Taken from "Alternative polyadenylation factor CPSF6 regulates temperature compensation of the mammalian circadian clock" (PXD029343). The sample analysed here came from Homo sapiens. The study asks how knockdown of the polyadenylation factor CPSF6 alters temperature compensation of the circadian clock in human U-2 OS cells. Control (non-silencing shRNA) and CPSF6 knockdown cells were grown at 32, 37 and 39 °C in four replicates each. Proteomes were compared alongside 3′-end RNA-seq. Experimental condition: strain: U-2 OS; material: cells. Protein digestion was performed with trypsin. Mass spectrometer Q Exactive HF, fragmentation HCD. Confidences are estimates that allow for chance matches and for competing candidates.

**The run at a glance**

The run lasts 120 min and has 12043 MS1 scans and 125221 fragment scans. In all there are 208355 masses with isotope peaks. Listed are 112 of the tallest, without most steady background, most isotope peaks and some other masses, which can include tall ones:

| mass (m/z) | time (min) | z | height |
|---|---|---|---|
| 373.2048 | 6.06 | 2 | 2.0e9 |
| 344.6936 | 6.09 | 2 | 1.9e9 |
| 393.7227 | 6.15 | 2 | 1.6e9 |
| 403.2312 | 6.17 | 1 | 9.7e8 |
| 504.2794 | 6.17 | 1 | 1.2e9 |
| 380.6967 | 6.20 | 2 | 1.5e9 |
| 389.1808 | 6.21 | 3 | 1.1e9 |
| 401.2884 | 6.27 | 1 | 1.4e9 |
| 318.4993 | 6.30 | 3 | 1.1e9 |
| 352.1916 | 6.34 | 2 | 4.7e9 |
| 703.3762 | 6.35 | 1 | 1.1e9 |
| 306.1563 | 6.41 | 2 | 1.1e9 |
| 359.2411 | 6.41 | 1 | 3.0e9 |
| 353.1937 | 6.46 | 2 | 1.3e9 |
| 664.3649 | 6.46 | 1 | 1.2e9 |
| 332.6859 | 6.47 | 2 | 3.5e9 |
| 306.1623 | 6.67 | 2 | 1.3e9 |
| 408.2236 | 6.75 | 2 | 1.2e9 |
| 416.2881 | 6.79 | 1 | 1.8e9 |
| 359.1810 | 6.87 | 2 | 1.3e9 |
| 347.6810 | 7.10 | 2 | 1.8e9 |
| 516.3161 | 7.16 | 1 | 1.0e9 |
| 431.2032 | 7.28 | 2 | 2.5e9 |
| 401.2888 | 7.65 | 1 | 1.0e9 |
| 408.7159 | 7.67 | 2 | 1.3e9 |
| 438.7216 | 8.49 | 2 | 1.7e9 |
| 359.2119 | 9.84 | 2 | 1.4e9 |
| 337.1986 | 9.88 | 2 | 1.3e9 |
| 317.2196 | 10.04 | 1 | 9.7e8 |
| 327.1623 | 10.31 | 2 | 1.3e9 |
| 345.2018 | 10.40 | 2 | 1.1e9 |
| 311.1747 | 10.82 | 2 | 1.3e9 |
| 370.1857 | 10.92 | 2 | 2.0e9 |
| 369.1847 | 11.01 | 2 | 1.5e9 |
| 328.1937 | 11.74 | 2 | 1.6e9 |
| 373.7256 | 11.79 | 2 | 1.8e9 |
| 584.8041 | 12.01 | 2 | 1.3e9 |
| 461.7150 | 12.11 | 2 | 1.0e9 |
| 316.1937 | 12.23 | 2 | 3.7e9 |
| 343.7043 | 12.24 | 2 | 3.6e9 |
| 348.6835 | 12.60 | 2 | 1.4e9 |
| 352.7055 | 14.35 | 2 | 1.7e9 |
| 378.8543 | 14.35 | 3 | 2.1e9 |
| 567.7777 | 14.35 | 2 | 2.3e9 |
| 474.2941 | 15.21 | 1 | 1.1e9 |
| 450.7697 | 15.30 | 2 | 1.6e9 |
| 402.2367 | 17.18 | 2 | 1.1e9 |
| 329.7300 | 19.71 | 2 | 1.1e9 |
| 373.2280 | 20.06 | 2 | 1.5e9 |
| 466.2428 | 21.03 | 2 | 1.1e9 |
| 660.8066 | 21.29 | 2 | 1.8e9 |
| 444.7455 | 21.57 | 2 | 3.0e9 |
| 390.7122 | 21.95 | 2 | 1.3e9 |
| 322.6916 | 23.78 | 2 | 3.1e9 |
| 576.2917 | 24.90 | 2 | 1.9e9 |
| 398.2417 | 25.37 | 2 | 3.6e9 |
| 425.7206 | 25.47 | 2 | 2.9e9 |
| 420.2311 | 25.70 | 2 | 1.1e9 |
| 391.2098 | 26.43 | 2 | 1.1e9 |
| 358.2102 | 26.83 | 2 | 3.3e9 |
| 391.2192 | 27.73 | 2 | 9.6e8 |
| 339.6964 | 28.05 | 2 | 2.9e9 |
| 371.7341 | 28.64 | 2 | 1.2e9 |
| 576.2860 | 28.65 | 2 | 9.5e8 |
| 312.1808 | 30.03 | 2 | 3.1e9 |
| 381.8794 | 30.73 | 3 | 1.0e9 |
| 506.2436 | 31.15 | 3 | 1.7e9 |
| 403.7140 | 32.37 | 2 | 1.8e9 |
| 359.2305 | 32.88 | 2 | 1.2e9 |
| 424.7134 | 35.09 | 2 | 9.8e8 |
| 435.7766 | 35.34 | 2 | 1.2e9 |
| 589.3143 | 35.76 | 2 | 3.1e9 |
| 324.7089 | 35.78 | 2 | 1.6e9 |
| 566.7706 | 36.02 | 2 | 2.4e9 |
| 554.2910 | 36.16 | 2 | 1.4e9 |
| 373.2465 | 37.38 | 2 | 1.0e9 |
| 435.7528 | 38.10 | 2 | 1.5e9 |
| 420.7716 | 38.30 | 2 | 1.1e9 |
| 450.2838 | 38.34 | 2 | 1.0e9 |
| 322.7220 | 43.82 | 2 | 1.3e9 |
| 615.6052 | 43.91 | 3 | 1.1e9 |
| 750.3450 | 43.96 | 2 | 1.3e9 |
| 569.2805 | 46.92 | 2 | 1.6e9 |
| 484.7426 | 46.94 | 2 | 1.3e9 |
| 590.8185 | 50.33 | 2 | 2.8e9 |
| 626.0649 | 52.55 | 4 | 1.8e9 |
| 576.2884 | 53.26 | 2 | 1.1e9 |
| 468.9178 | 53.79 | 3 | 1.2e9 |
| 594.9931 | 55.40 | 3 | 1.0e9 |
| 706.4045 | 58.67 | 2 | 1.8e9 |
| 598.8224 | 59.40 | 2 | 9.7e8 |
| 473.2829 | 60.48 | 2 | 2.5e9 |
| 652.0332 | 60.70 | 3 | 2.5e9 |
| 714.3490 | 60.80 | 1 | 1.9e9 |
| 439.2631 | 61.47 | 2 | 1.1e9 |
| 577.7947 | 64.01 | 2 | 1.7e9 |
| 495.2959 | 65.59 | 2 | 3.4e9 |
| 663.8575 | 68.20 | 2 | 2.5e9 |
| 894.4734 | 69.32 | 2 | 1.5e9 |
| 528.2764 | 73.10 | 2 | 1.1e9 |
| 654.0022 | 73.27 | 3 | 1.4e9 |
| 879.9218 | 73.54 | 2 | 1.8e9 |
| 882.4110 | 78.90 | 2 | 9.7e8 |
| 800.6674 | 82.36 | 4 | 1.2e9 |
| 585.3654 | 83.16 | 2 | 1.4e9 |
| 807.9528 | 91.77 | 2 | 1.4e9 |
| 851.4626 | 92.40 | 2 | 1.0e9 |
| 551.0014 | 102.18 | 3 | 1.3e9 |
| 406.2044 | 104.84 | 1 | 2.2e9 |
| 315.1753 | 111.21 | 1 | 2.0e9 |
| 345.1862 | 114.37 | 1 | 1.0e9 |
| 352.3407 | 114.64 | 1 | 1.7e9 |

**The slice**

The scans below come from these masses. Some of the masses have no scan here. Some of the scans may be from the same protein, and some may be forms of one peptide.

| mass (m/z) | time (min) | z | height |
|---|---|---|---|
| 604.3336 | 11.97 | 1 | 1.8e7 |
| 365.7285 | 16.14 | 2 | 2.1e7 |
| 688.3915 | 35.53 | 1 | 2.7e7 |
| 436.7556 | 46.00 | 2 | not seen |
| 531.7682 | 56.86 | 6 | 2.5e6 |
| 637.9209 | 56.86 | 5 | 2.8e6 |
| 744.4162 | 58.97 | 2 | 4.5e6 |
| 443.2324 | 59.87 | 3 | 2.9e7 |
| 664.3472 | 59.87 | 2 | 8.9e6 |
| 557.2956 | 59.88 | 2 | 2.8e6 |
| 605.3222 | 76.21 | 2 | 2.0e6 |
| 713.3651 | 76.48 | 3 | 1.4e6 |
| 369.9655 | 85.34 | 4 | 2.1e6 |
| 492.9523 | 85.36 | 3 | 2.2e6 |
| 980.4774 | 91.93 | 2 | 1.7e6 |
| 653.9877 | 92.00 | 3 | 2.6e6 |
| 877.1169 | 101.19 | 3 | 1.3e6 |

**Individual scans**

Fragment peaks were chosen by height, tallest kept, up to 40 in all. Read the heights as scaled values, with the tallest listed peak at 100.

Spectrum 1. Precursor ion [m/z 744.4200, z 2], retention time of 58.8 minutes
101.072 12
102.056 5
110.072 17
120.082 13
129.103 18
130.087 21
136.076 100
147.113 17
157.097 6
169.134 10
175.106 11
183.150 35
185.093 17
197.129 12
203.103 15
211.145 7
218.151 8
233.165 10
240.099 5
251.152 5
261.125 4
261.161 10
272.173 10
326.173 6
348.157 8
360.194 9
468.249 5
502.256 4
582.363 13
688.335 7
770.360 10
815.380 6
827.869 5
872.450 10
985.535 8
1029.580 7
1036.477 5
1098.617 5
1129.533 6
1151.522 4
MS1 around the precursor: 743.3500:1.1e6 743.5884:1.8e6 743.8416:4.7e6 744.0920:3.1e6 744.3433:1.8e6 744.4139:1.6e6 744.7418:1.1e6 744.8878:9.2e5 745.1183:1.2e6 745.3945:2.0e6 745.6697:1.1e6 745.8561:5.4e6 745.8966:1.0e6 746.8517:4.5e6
Candidates, best first:
* PVYVFDGKPPQLK | 0.80
Source protein: Flap endonuclease 1 (FEN1, P39748), if the peptide is right
Explained peaks:
101.072 12 imm. Q
102.056 5 none
110.072 17 none
120.082 13 imm. F
129.103 18 y1-H2O
130.087 21 y1-NH3
136.076 100 imm. Y
147.113 17 y1
157.097 6 none
169.134 10 a2
175.106 11 none
183.150 35 none
185.093 17 none
197.129 12 b2
203.103 15 none
211.145 7 none
218.151 8 none
233.165 10 none
240.099 5 none
251.152 5 none
261.125 4 none
261.161 10 none
272.173 10 none
326.173 6 none
348.157 8 none
360.194 9 b3
468.249 5 none
502.256 4 none
582.363 13 y5
688.335 7 none
770.360 10 none
815.380 6 none
827.869 5 none
872.450 10 none
985.535 8 none
1029.580 7 y9
1036.477 5 none
1098.617 5 none
1129.533 6 none
1151.522 4 none

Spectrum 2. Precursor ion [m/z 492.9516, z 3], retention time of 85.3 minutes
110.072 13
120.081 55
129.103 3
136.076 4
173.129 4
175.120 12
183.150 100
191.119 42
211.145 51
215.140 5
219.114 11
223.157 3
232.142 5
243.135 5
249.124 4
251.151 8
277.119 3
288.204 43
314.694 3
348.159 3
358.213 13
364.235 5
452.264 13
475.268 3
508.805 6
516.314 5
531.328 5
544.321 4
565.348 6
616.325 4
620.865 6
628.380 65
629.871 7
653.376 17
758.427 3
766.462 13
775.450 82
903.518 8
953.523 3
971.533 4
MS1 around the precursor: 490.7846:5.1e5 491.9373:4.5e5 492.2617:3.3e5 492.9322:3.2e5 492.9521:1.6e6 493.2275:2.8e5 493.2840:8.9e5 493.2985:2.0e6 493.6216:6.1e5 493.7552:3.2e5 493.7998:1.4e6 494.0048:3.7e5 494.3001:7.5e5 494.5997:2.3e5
Candidates, best first:
* AFELLHLHLDLR | 0.99
Source protein: Aminopeptidase B (RNPEP, Q9H4A4)
Explained peaks:
110.072 13 imm. H
120.081 55 imm. F
129.103 3 none
136.076 4 none
173.129 4 none
175.120 12 y1
183.150 100 none
191.119 42 a2
211.145 51 none
215.140 5 none
219.114 11 b2
223.157 3 none
232.142 5 none
243.135 5 none
249.124 4 none
251.151 8 none
277.119 3 none
288.204 43 y2
314.694 3 none
348.159 3 b3
358.213 13 none
364.235 5 int. LLH
452.264 13 y7^2
475.268 3 none
508.805 6 y8^2
516.314 5 y4
531.328 5 none
544.321 4 none
565.348 6 y9^2
616.325 4 none
620.865 6 y10-H2O^2
628.380 65 none
629.871 7 y10^2
653.376 17 y5
758.427 3 none
766.462 13 y6
775.450 82 none
903.518 8 y7
953.523 3 none
971.533 4 none

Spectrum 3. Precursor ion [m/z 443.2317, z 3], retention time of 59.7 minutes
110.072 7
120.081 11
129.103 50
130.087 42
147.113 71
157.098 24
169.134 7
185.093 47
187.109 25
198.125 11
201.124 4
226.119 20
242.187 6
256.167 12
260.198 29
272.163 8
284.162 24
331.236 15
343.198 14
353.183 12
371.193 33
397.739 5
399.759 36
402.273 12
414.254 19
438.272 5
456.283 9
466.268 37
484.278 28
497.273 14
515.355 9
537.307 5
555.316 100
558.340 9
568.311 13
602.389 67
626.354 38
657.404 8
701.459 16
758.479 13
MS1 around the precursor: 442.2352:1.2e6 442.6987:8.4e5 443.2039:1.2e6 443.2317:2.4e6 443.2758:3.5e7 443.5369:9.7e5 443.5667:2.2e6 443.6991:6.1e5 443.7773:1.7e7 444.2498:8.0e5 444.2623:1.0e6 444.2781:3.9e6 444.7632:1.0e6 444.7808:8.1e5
Candidates, best first:
* DVDGFHVINVGR | 0.90
Source protein: Bifunctional methylenetetrahydrofolate dehydrogenase/cyclohydrolase, mitochondrial (MTHFD2, P13995)
Explained peaks:
110.072 7 imm. H
120.081 11 imm. F
129.103 50 none
130.087 42 none
147.113 71 none
157.098 24 none
169.134 7 none
185.093 47 none
187.109 25 a2
198.125 11 none
201.124 4 none
226.119 20 none
242.187 6 none
256.167 12 none
260.198 29 none
272.163 8 none
284.162 24 none
331.236 15 none
343.198 14 none
353.183 12 none
371.193 33 none
397.739 5 y7^2
399.759 36 none
402.273 12 none
414.254 19 none
438.272 5 none
456.283 9 none
466.268 37 none
484.278 28 none
497.273 14 none
515.355 9 none
537.307 5 none
555.316 100 none
558.340 9 y5
568.311 13 none
602.389 67 none
626.354 38 none
657.404 8 y6
701.459 16 none
758.479 13 none

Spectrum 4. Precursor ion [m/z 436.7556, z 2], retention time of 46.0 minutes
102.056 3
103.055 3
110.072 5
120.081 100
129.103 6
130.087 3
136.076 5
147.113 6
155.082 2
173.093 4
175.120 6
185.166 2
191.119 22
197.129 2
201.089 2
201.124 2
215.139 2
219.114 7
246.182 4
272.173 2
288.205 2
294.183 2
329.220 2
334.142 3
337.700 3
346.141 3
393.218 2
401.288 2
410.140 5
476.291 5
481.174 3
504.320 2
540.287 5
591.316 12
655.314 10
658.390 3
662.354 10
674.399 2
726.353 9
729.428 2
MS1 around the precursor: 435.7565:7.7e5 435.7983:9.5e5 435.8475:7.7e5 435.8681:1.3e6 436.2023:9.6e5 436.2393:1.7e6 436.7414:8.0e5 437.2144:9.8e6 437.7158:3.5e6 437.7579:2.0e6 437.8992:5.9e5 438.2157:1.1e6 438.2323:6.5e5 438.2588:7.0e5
Candidates, best first: no reliable match
A peptide near this m/z would explain some peaks: FADFM[Oxidation]VK, 2+, precursor 437.21. Ions: 147.113 y1; 219.114 b2; 246.182 y2; 334.142 b3; 393.218 y3; 540.287 y4; 655.314 y5; 726.353 y6

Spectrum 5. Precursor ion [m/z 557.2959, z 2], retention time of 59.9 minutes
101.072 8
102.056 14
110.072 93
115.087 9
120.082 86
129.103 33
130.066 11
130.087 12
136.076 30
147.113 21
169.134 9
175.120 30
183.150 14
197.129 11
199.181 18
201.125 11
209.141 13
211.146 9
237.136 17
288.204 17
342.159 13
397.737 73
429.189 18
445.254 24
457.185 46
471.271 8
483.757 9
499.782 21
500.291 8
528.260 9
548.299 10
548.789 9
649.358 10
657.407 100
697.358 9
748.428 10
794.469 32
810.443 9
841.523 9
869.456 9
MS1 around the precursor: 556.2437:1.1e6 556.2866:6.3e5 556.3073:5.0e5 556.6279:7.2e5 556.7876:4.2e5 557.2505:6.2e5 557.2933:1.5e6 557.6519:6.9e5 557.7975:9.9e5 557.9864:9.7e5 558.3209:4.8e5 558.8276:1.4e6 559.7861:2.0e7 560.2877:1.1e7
Candidates, best first:
* DGFHVINVGR | 0.99
Source protein: Bifunctional methylenetetrahydrofolate dehydrogenase/cyclohydrolase, mitochondrial (MTHFD2, P13995)
Explained peaks:
101.072 8 none
102.056 14 none
110.072 93 imm. H
115.087 9 none
120.082 86 imm. F
129.103 33 none
130.066 11 none
130.087 12 none
136.076 30 none
147.113 21 none
169.134 9 none
175.120 30 y1
183.150 14 none
197.129 11 none
199.181 18 none
201.125 11 none
209.141 13 int. HV-CO
211.146 9 none
237.136 17 int. HV
288.204 17 none
342.159 13 int. GFH
397.737 73 y7^2
429.189 18 a4
445.254 24 y4
457.185 46 b4
471.271 8 y8^2
483.757 9 none
499.782 21 y9^2
500.291 8 none
528.260 9 none
548.299 10 none
548.789 9 prec-NH3^2
649.358 10 none
657.407 100 y6
697.358 9 none
748.428 10 none
794.469 32 y7
810.443 9 none
841.523 9 none
869.456 9 none

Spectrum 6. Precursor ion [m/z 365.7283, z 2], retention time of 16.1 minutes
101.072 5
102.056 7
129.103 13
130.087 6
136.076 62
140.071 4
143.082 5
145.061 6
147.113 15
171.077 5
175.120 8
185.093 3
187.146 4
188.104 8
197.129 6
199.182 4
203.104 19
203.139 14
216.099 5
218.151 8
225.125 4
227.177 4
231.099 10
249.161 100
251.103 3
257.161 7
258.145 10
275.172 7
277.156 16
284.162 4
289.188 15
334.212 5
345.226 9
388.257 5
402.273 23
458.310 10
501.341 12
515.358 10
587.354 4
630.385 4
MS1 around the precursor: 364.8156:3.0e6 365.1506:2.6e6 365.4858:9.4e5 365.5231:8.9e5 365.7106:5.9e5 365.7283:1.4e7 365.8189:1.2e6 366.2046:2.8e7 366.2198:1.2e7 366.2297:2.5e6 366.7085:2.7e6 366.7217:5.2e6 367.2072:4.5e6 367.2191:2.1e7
Candidates, best first:
* NTIIAAK | 0.95
Source protein: Bifunctional methylenetetrahydrofolate dehydrogenase/cyclohydrolase, mitochondrial (MTHFD2, P13995) (or a close relative)
Explained peaks:
101.072 5 none
102.056 7 none
129.103 13 y1-H2O
130.087 6 y1-NH3
136.076 62 none
140.071 4 none
143.082 5 none
145.061 6 none
147.113 15 y1
171.077 5 none
175.120 8 none
185.093 3 none
187.146 4 none
188.104 8 a2
197.129 6 none
199.182 4 none
203.104 19 none
203.139 14 none
216.099 5 b2
218.151 8 y2
225.125 4 none
227.177 4 none
231.099 10 none
249.161 100 none
251.103 3 none
257.161 7 none
258.145 10 none
275.172 7 none
277.156 16 none
284.162 4 none
289.188 15 y3
334.212 5 none
345.226 9 none
388.257 5 none
402.273 23 y4
458.310 10 none
501.341 12 none
515.358 10 y5
587.354 4 none
630.385 4 none

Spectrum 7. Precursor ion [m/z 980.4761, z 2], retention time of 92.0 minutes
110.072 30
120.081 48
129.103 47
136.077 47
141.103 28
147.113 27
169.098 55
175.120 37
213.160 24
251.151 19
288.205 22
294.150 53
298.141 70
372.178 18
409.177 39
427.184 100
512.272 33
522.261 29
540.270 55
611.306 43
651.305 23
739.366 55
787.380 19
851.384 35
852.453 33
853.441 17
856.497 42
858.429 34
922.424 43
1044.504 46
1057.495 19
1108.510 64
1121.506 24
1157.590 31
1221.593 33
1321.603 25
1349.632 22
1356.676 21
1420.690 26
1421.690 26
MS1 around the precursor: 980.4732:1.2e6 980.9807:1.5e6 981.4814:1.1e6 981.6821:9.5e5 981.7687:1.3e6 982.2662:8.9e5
Candidates, best first:
* PAEELAQLWAAEELDM[Oxidation]K | 0.99
Source protein: Aminopeptidase B (RNPEP, Q9H4A4)
Explained peaks:
110.072 30 none
120.081 48 none
129.103 47 y1-H2O
136.077 47 none
141.103 28 a2
147.113 27 y1
169.098 55 b2
175.120 37 none
213.160 24 none
251.151 19 none
288.205 22 none
294.150 53 y2
298.141 70 b3
372.178 18 int. EEL
409.177 39 y3
427.184 100 b4
512.272 33 a5
522.261 29 y4
540.270 55 b5
611.306 43 b6
651.305 23 y5
739.366 55 b7
787.380 19 none
851.384 35 y7
852.453 33 b8
853.441 17 none
856.497 42 none
858.429 34 y8-CH4SO
922.424 43 y8
1044.504 46 y9-CH4SO
1057.495 19 none
1108.510 64 y9
1121.506 24 none
1157.590 31 y10-CH4SO
1221.593 33 y10
1321.603 25 none
1349.632 22 none
1356.676 21 none
1420.690 26 y12
1421.690 26 y12 13C

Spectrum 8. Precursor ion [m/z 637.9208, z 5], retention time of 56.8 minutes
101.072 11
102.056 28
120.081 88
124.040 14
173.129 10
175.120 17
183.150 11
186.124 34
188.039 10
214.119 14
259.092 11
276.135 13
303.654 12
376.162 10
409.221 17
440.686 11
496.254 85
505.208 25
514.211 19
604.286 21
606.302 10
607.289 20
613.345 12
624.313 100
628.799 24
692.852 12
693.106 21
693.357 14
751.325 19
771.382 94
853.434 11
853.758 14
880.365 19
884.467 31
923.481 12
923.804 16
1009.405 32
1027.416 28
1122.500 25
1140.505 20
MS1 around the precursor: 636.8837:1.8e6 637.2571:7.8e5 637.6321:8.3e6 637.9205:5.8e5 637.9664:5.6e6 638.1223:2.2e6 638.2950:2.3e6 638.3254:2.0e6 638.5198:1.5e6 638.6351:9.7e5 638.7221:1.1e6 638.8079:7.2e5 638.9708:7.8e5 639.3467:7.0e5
Candidates, best first:
* NVGM[Oxidation]PIAM[Oxidation]LLHTDGAHERPGGDATVTISHR | 0.60
Source protein: Bifunctional methylenetetrahydrofolate dehydrogenase/cyclohydrolase, mitochondrial (MTHFD2, P13995), if the peptide is right
Explained peaks:
101.072 11 none
102.056 28 imm. E
120.081 88 none
124.040 14 none
173.129 10 none
175.120 17 y1
183.150 11 none
186.124 34 a2
188.039 10 none
214.119 14 b2
259.092 11 none
276.135 13 none
303.654 12 none
376.162 10 none
409.221 17 none
440.686 11 none
496.254 85 none
505.208 25 none
514.211 19 none
604.286 21 none
606.302 10 none
607.289 20 b17^3
613.345 12 y5
624.313 100 none
628.799 24 none
692.852 12 none
693.106 21 none
693.357 14 none
751.325 19 none
771.382 94 none
853.434 11 y24^3
853.758 14 none
880.365 19 none
884.467 31 none
923.481 12 y26^3
923.804 16 none
1009.405 32 none
1027.416 28 none
1122.500 25 none
1140.505 20 none

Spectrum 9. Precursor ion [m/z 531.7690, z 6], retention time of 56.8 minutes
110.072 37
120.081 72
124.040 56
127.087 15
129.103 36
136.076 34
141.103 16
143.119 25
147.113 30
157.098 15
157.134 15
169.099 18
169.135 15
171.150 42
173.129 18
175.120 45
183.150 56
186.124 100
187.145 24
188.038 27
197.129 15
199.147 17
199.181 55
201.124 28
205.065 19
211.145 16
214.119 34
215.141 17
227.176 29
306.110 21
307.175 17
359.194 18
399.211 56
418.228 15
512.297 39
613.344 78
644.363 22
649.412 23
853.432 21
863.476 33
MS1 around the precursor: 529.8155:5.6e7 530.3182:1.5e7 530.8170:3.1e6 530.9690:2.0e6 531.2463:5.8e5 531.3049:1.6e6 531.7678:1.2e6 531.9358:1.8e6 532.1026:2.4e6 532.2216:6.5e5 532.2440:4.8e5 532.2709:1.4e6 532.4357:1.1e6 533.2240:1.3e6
Candidates, best first:
* NVGM[Oxidation]PIAM[Oxidation]LLHTDGAHERPGGDATVTISHR | 0.60
Source protein: Bifunctional methylenetetrahydrofolate dehydrogenase/cyclohydrolase, mitochondrial (MTHFD2, P13995), if the peptide is right
Explained peaks:
110.072 37 imm. H
120.081 72 none
124.040 56 none
127.087 15 none
129.103 36 none
136.076 34 none
141.103 16 none
143.119 25 none
147.113 30 none
157.098 15 none
157.134 15 none
169.099 18 none
169.135 15 none
171.150 42 none
173.129 18 none
175.120 45 y1
183.150 56 none
186.124 100 a2
187.145 24 none
188.038 27 none
197.129 15 none
199.147 17 none
199.181 55 none
201.124 28 none
205.065 19 none
211.145 16 none
214.119 34 b2
215.141 17 none
227.176 29 none
306.110 21 none
307.175 17 y5^2
359.194 18 none
399.211 56 y3
418.228 15 none
512.297 39 y4
613.344 78 y5
644.363 22 none
649.412 23 none
853.432 21 y24^3
863.476 33 none

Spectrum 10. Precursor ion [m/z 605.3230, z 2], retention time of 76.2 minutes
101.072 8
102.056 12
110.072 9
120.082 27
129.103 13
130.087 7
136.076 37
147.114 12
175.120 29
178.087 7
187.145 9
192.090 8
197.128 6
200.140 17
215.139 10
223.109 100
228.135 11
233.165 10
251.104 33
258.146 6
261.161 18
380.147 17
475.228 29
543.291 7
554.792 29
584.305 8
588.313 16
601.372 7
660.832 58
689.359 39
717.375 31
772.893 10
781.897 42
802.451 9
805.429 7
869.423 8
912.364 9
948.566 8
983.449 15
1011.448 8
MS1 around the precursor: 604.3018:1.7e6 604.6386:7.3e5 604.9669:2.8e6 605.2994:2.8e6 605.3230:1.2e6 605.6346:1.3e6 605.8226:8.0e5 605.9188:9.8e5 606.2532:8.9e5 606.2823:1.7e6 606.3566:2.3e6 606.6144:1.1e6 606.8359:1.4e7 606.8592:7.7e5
Candidates, best first:
* NLIAFTM[Oxidation]DLR | 0.90
Source protein: Mediator of RNA polymerase II transcription subunit 16 (MED16, Q9Y2X0)
Explained peaks:
101.072 8 none
102.056 12 none
110.072 9 none
120.082 27 imm. F
129.103 13 none
130.087 7 none
136.076 37 none
147.114 12 none
175.120 29 y1
178.087 7 none
187.145 9 none
192.090 8 none
197.128 6 none
200.140 17 a2
215.139 10 none
223.109 100 none
228.135 11 b2
233.165 10 none
251.104 33 none
258.146 6 none
261.161 18 none
380.147 17 none
475.228 29 none
543.291 7 none
554.792 29 none
584.305 8 none
588.313 16 none
601.372 7 none
660.832 58 none
689.359 39 none
717.375 31 none
772.893 10 none
781.897 42 none
802.451 9 none
805.429 7 none
869.423 8 y7
912.364 9 none
948.566 8 none
983.449 15 none
1011.448 8 none

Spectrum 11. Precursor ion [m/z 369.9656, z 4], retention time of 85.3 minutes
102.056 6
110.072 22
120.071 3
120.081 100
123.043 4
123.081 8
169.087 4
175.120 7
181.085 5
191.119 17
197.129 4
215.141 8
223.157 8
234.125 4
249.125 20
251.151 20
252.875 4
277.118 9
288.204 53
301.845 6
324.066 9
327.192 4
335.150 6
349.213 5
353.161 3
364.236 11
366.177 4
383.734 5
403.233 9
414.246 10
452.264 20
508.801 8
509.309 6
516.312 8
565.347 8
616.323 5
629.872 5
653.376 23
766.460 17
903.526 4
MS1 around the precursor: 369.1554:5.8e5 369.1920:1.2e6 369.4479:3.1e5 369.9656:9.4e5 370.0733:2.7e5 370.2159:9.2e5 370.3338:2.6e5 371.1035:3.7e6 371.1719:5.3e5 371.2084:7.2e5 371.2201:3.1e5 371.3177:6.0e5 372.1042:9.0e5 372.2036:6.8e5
Same neutral mass as scan 2, in a different charge state and at about the same time. The peaks in common include that scan's y4, y5, y6, y7, y7^2, y8^2, y9^2 and y10^2.
Candidates, best first:
* AFELLHLHLDLR | 0.99
Source protein: Aminopeptidase B (RNPEP, Q9H4A4)
Explained peaks:
102.056 6 imm. E
110.072 22 imm. H
120.071 3 none
120.081 100 imm. F
123.043 4 none
123.081 8 none
169.087 4 none
175.120 7 y1
181.085 5 none
191.119 17 a2
197.129 4 none
215.141 8 none
223.157 8 int. LH-CO
234.125 4 none
249.125 20 int. FE-CO
251.151 20 int. LH
252.875 4 none
277.118 9 int. FE
288.204 53 y2
301.845 6 y7^3
324.066 9 none
327.192 4 y5^2
335.150 6 none
349.213 5 none
353.161 3 none
364.236 11 int. LLH
366.177 4 int. HLD
383.734 5 y6^2
403.233 9 y3
414.246 10 none
452.264 20 y7^2
508.801 8 y8^2
509.309 6 none
516.312 8 y4
565.347 8 y9^2
616.323 5 none
629.872 5 y10^2
653.376 23 y5
766.460 17 y6
903.526 4 y7

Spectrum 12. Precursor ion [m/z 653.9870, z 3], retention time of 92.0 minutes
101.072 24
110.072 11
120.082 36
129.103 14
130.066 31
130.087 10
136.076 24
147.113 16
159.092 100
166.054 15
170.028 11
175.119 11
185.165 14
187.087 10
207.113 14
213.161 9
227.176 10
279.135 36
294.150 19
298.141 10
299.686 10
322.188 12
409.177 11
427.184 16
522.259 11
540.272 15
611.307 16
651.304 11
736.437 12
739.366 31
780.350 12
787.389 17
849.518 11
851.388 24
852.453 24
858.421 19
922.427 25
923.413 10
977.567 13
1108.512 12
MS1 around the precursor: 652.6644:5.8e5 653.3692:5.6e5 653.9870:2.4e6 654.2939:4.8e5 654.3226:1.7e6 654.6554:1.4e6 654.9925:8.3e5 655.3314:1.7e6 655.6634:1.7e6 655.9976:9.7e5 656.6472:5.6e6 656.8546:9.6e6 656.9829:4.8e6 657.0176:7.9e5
The same neutral mass as scan 7, at another charge and at about the same time. The peaks in common include that scan's y1, y2, y3, y4, y5, y7, y8 and y9.
Candidates, best first:
* PAEELAQLWAAEELDM[Oxidation]K | 0.99
Source protein: Aminopeptidase B (RNPEP, Q9H4A4)
Explained peaks:
101.072 24 imm. Q
110.072 11 none
120.082 36 none
129.103 14 y1-H2O
130.066 31 none
130.087 10 y1-NH3
136.076 24 none
147.113 16 y1
159.092 100 imm. W
166.054 15 none
170.028 11 none
175.119 11 none
185.165 14 none
187.087 10 none
207.113 14 none
213.161 9 none
227.176 10 none
279.135 36 none
294.150 19 y2
298.141 10 b3
299.686 10 none
322.188 12 none
409.177 11 y3
427.184 16 b4
522.259 11 y4
540.272 15 b5
611.307 16 b6
651.304 11 y5
736.437 12 none
739.366 31 b7
780.350 12 y6
787.389 17 y7-CH4SO
849.518 11 none
851.388 24 y7
852.453 24 b8
858.421 19 y8-CH4SO
922.427 25 y8
923.413 10 none
977.567 13 none
1108.512 12 y9

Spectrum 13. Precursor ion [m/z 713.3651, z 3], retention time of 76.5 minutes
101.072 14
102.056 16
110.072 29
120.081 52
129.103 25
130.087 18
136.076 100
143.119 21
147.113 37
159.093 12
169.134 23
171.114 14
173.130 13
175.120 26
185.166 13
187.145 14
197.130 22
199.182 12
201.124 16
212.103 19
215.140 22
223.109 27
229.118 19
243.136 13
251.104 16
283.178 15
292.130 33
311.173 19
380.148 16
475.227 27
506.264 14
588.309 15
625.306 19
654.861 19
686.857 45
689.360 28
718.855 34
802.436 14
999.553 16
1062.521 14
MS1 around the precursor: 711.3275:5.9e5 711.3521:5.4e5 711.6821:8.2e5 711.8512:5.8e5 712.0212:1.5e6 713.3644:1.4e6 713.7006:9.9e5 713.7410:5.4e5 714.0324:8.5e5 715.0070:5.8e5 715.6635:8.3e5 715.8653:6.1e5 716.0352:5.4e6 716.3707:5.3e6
Candidates, best first:
* AGYITPVPGGVGPM[Oxidation]TVAM[Dioxidation]LMK | 0.30
* AGYITPVPGGVGPM[Oxidation]TVAMLM[Dioxidation]K | 0.05
The peaks do not settle the modification site.
Source protein: Bifunctional methylenetetrahydrofolate dehydrogenase/cyclohydrolase, mitochondrial (MTHFD2, P13995), if the peptide is right
Explained peaks (best match):
101.072 14 a2
102.056 16 none
110.072 29 none
120.081 52 none
129.103 25 y1-H2O
130.087 18 y1-NH3
136.076 100 imm. Y
143.119 21 none
147.113 37 y1
159.093 12 none
169.134 23 none
171.114 14 none
173.130 13 none
175.120 26 none
185.166 13 none
187.145 14 none
197.130 22 none
199.182 12 none
201.124 16 none
212.103 19 int. PGG
215.140 22 none
223.109 27 none
229.118 19 none
243.136 13 none
251.104 16 none
283.178 15 none
292.130 33 b3
311.173 19 int. VPGG
380.148 16 none
475.227 27 none
506.264 14 b5
588.309 15 none
625.306 19 y5
654.861 19 none
686.857 45 y14-CH4SO^2
689.360 28 none
718.855 34 y14^2
802.436 14 none
999.553 16 none
1062.521 14 none

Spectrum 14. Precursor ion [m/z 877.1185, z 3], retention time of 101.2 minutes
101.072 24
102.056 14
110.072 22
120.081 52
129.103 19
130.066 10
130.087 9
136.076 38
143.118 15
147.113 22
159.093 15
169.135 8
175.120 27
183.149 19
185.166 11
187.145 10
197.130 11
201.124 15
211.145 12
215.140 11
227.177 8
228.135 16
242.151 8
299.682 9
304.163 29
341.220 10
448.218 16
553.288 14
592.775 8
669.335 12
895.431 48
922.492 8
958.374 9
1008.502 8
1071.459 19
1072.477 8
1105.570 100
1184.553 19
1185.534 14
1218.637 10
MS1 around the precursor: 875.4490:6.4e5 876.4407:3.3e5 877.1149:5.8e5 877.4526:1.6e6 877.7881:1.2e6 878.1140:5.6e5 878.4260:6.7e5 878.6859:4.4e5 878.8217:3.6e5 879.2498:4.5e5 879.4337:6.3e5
Candidates, best first:
* LNN[Deamidated]DDNVDGLLVQLPLPEHIDER | 0.45
* LNNDDN[Deamidated]VDGLLVQLPLPEHIDER | 0.40
* LNNDDNVDGLLVQLPLPEHIDER isolated at M+1 | 0.05
Source protein: Bifunctional methylenetetrahydrofolate dehydrogenase/cyclohydrolase, mitochondrial (MTHFD2, P13995)
Explained peaks (best match):
101.072 24 imm. Q
102.056 14 imm. E
110.072 22 imm. H
120.081 52 none
129.103 19 none
130.066 10 none
130.087 9 none
136.076 38 none
143.118 15 none
147.113 22 none
159.093 15 none
169.135 8 none
175.120 27 y1
183.149 19 int. LP-CO
185.166 11 none
187.145 10 none
197.130 11 none
201.124 15 none
211.145 12 int. LP
215.140 11 none
227.177 8 int. LL
228.135 16 b2
242.151 8 int. QL
299.682 9 none
304.163 29 y2
341.220 10 int. LVQ
448.218 16 y7^2
553.288 14 y9^2
592.775 8 none
669.335 12 y5
895.431 48 y7
922.492 8 y16^2
958.374 9 b9
1008.502 8 y8
1071.459 19 b10
1072.477 8 none
1105.570 100 y9
1184.553 19 b11
1185.534 14 none
1218.637 10 y10

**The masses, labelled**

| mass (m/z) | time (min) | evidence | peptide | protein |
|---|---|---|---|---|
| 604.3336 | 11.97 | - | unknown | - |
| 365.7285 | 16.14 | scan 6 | NTIIAAK | MTHFD2 (or a close relative) |
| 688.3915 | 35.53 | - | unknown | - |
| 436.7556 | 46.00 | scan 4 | unknown | - |
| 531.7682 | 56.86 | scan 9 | NVGM[Oxidation]PIAM[Oxidation]LLHTDGAHERPGGDATVTISHR (uncertain) | MTHFD2, if the peptide is right |
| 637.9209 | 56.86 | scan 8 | NVGM[Oxidation]PIAM[Oxidation]LLHTDGAHERPGGDATVTISHR (uncertain) | MTHFD2, if the peptide is right |
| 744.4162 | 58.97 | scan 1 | PVYVFDGKPPQLK (uncertain) | FEN1, if the peptide is right |
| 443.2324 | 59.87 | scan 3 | DVDGFHVINVGR | MTHFD2 |
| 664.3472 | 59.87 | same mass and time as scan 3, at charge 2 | DVDGFHVINVGR | MTHFD2 |
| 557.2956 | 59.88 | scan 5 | DGFHVINVGR | MTHFD2 |
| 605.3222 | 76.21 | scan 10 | NLIAFTM[Oxidation]DLR | MED16 |
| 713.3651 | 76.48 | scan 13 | AGYITPVPGGVGPM[Oxidation]TVAM[Dioxidation]LMK (only a guess) | MTHFD2, if the peptide is right |
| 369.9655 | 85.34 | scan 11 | AFELLHLHLDLR | RNPEP |
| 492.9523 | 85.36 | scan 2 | AFELLHLHLDLR | RNPEP |
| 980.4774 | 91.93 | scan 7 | PAEELAQLWAAEELDM[Oxidation]K | RNPEP |
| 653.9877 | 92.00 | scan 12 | PAEELAQLWAAEELDM[Oxidation]K | RNPEP |
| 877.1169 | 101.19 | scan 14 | LNN[Deamidated]DDNVDGLLVQLPLPEHIDER (modification uncertain) | MTHFD2 |

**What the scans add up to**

- Scans 2, 7, 11 and 12: 2 peptides of Aminopeptidase B (RNPEP, Q9H4A4). These scans cover residues 33-44 and 504-520 of its 650 residues.
- Scans 3, 5, 6 and 14: 4 peptides of Bifunctional methylenetetrahydrofolate dehydrogenase/cyclohydrolase, mitochondrial (MTHFD2, P13995). These scans cover residues 120-142, 153-164 and 323-329 of its 350 residues. 1 of the peptides could also come from a close relative. Scans 8, 9 and 13 may belong here too.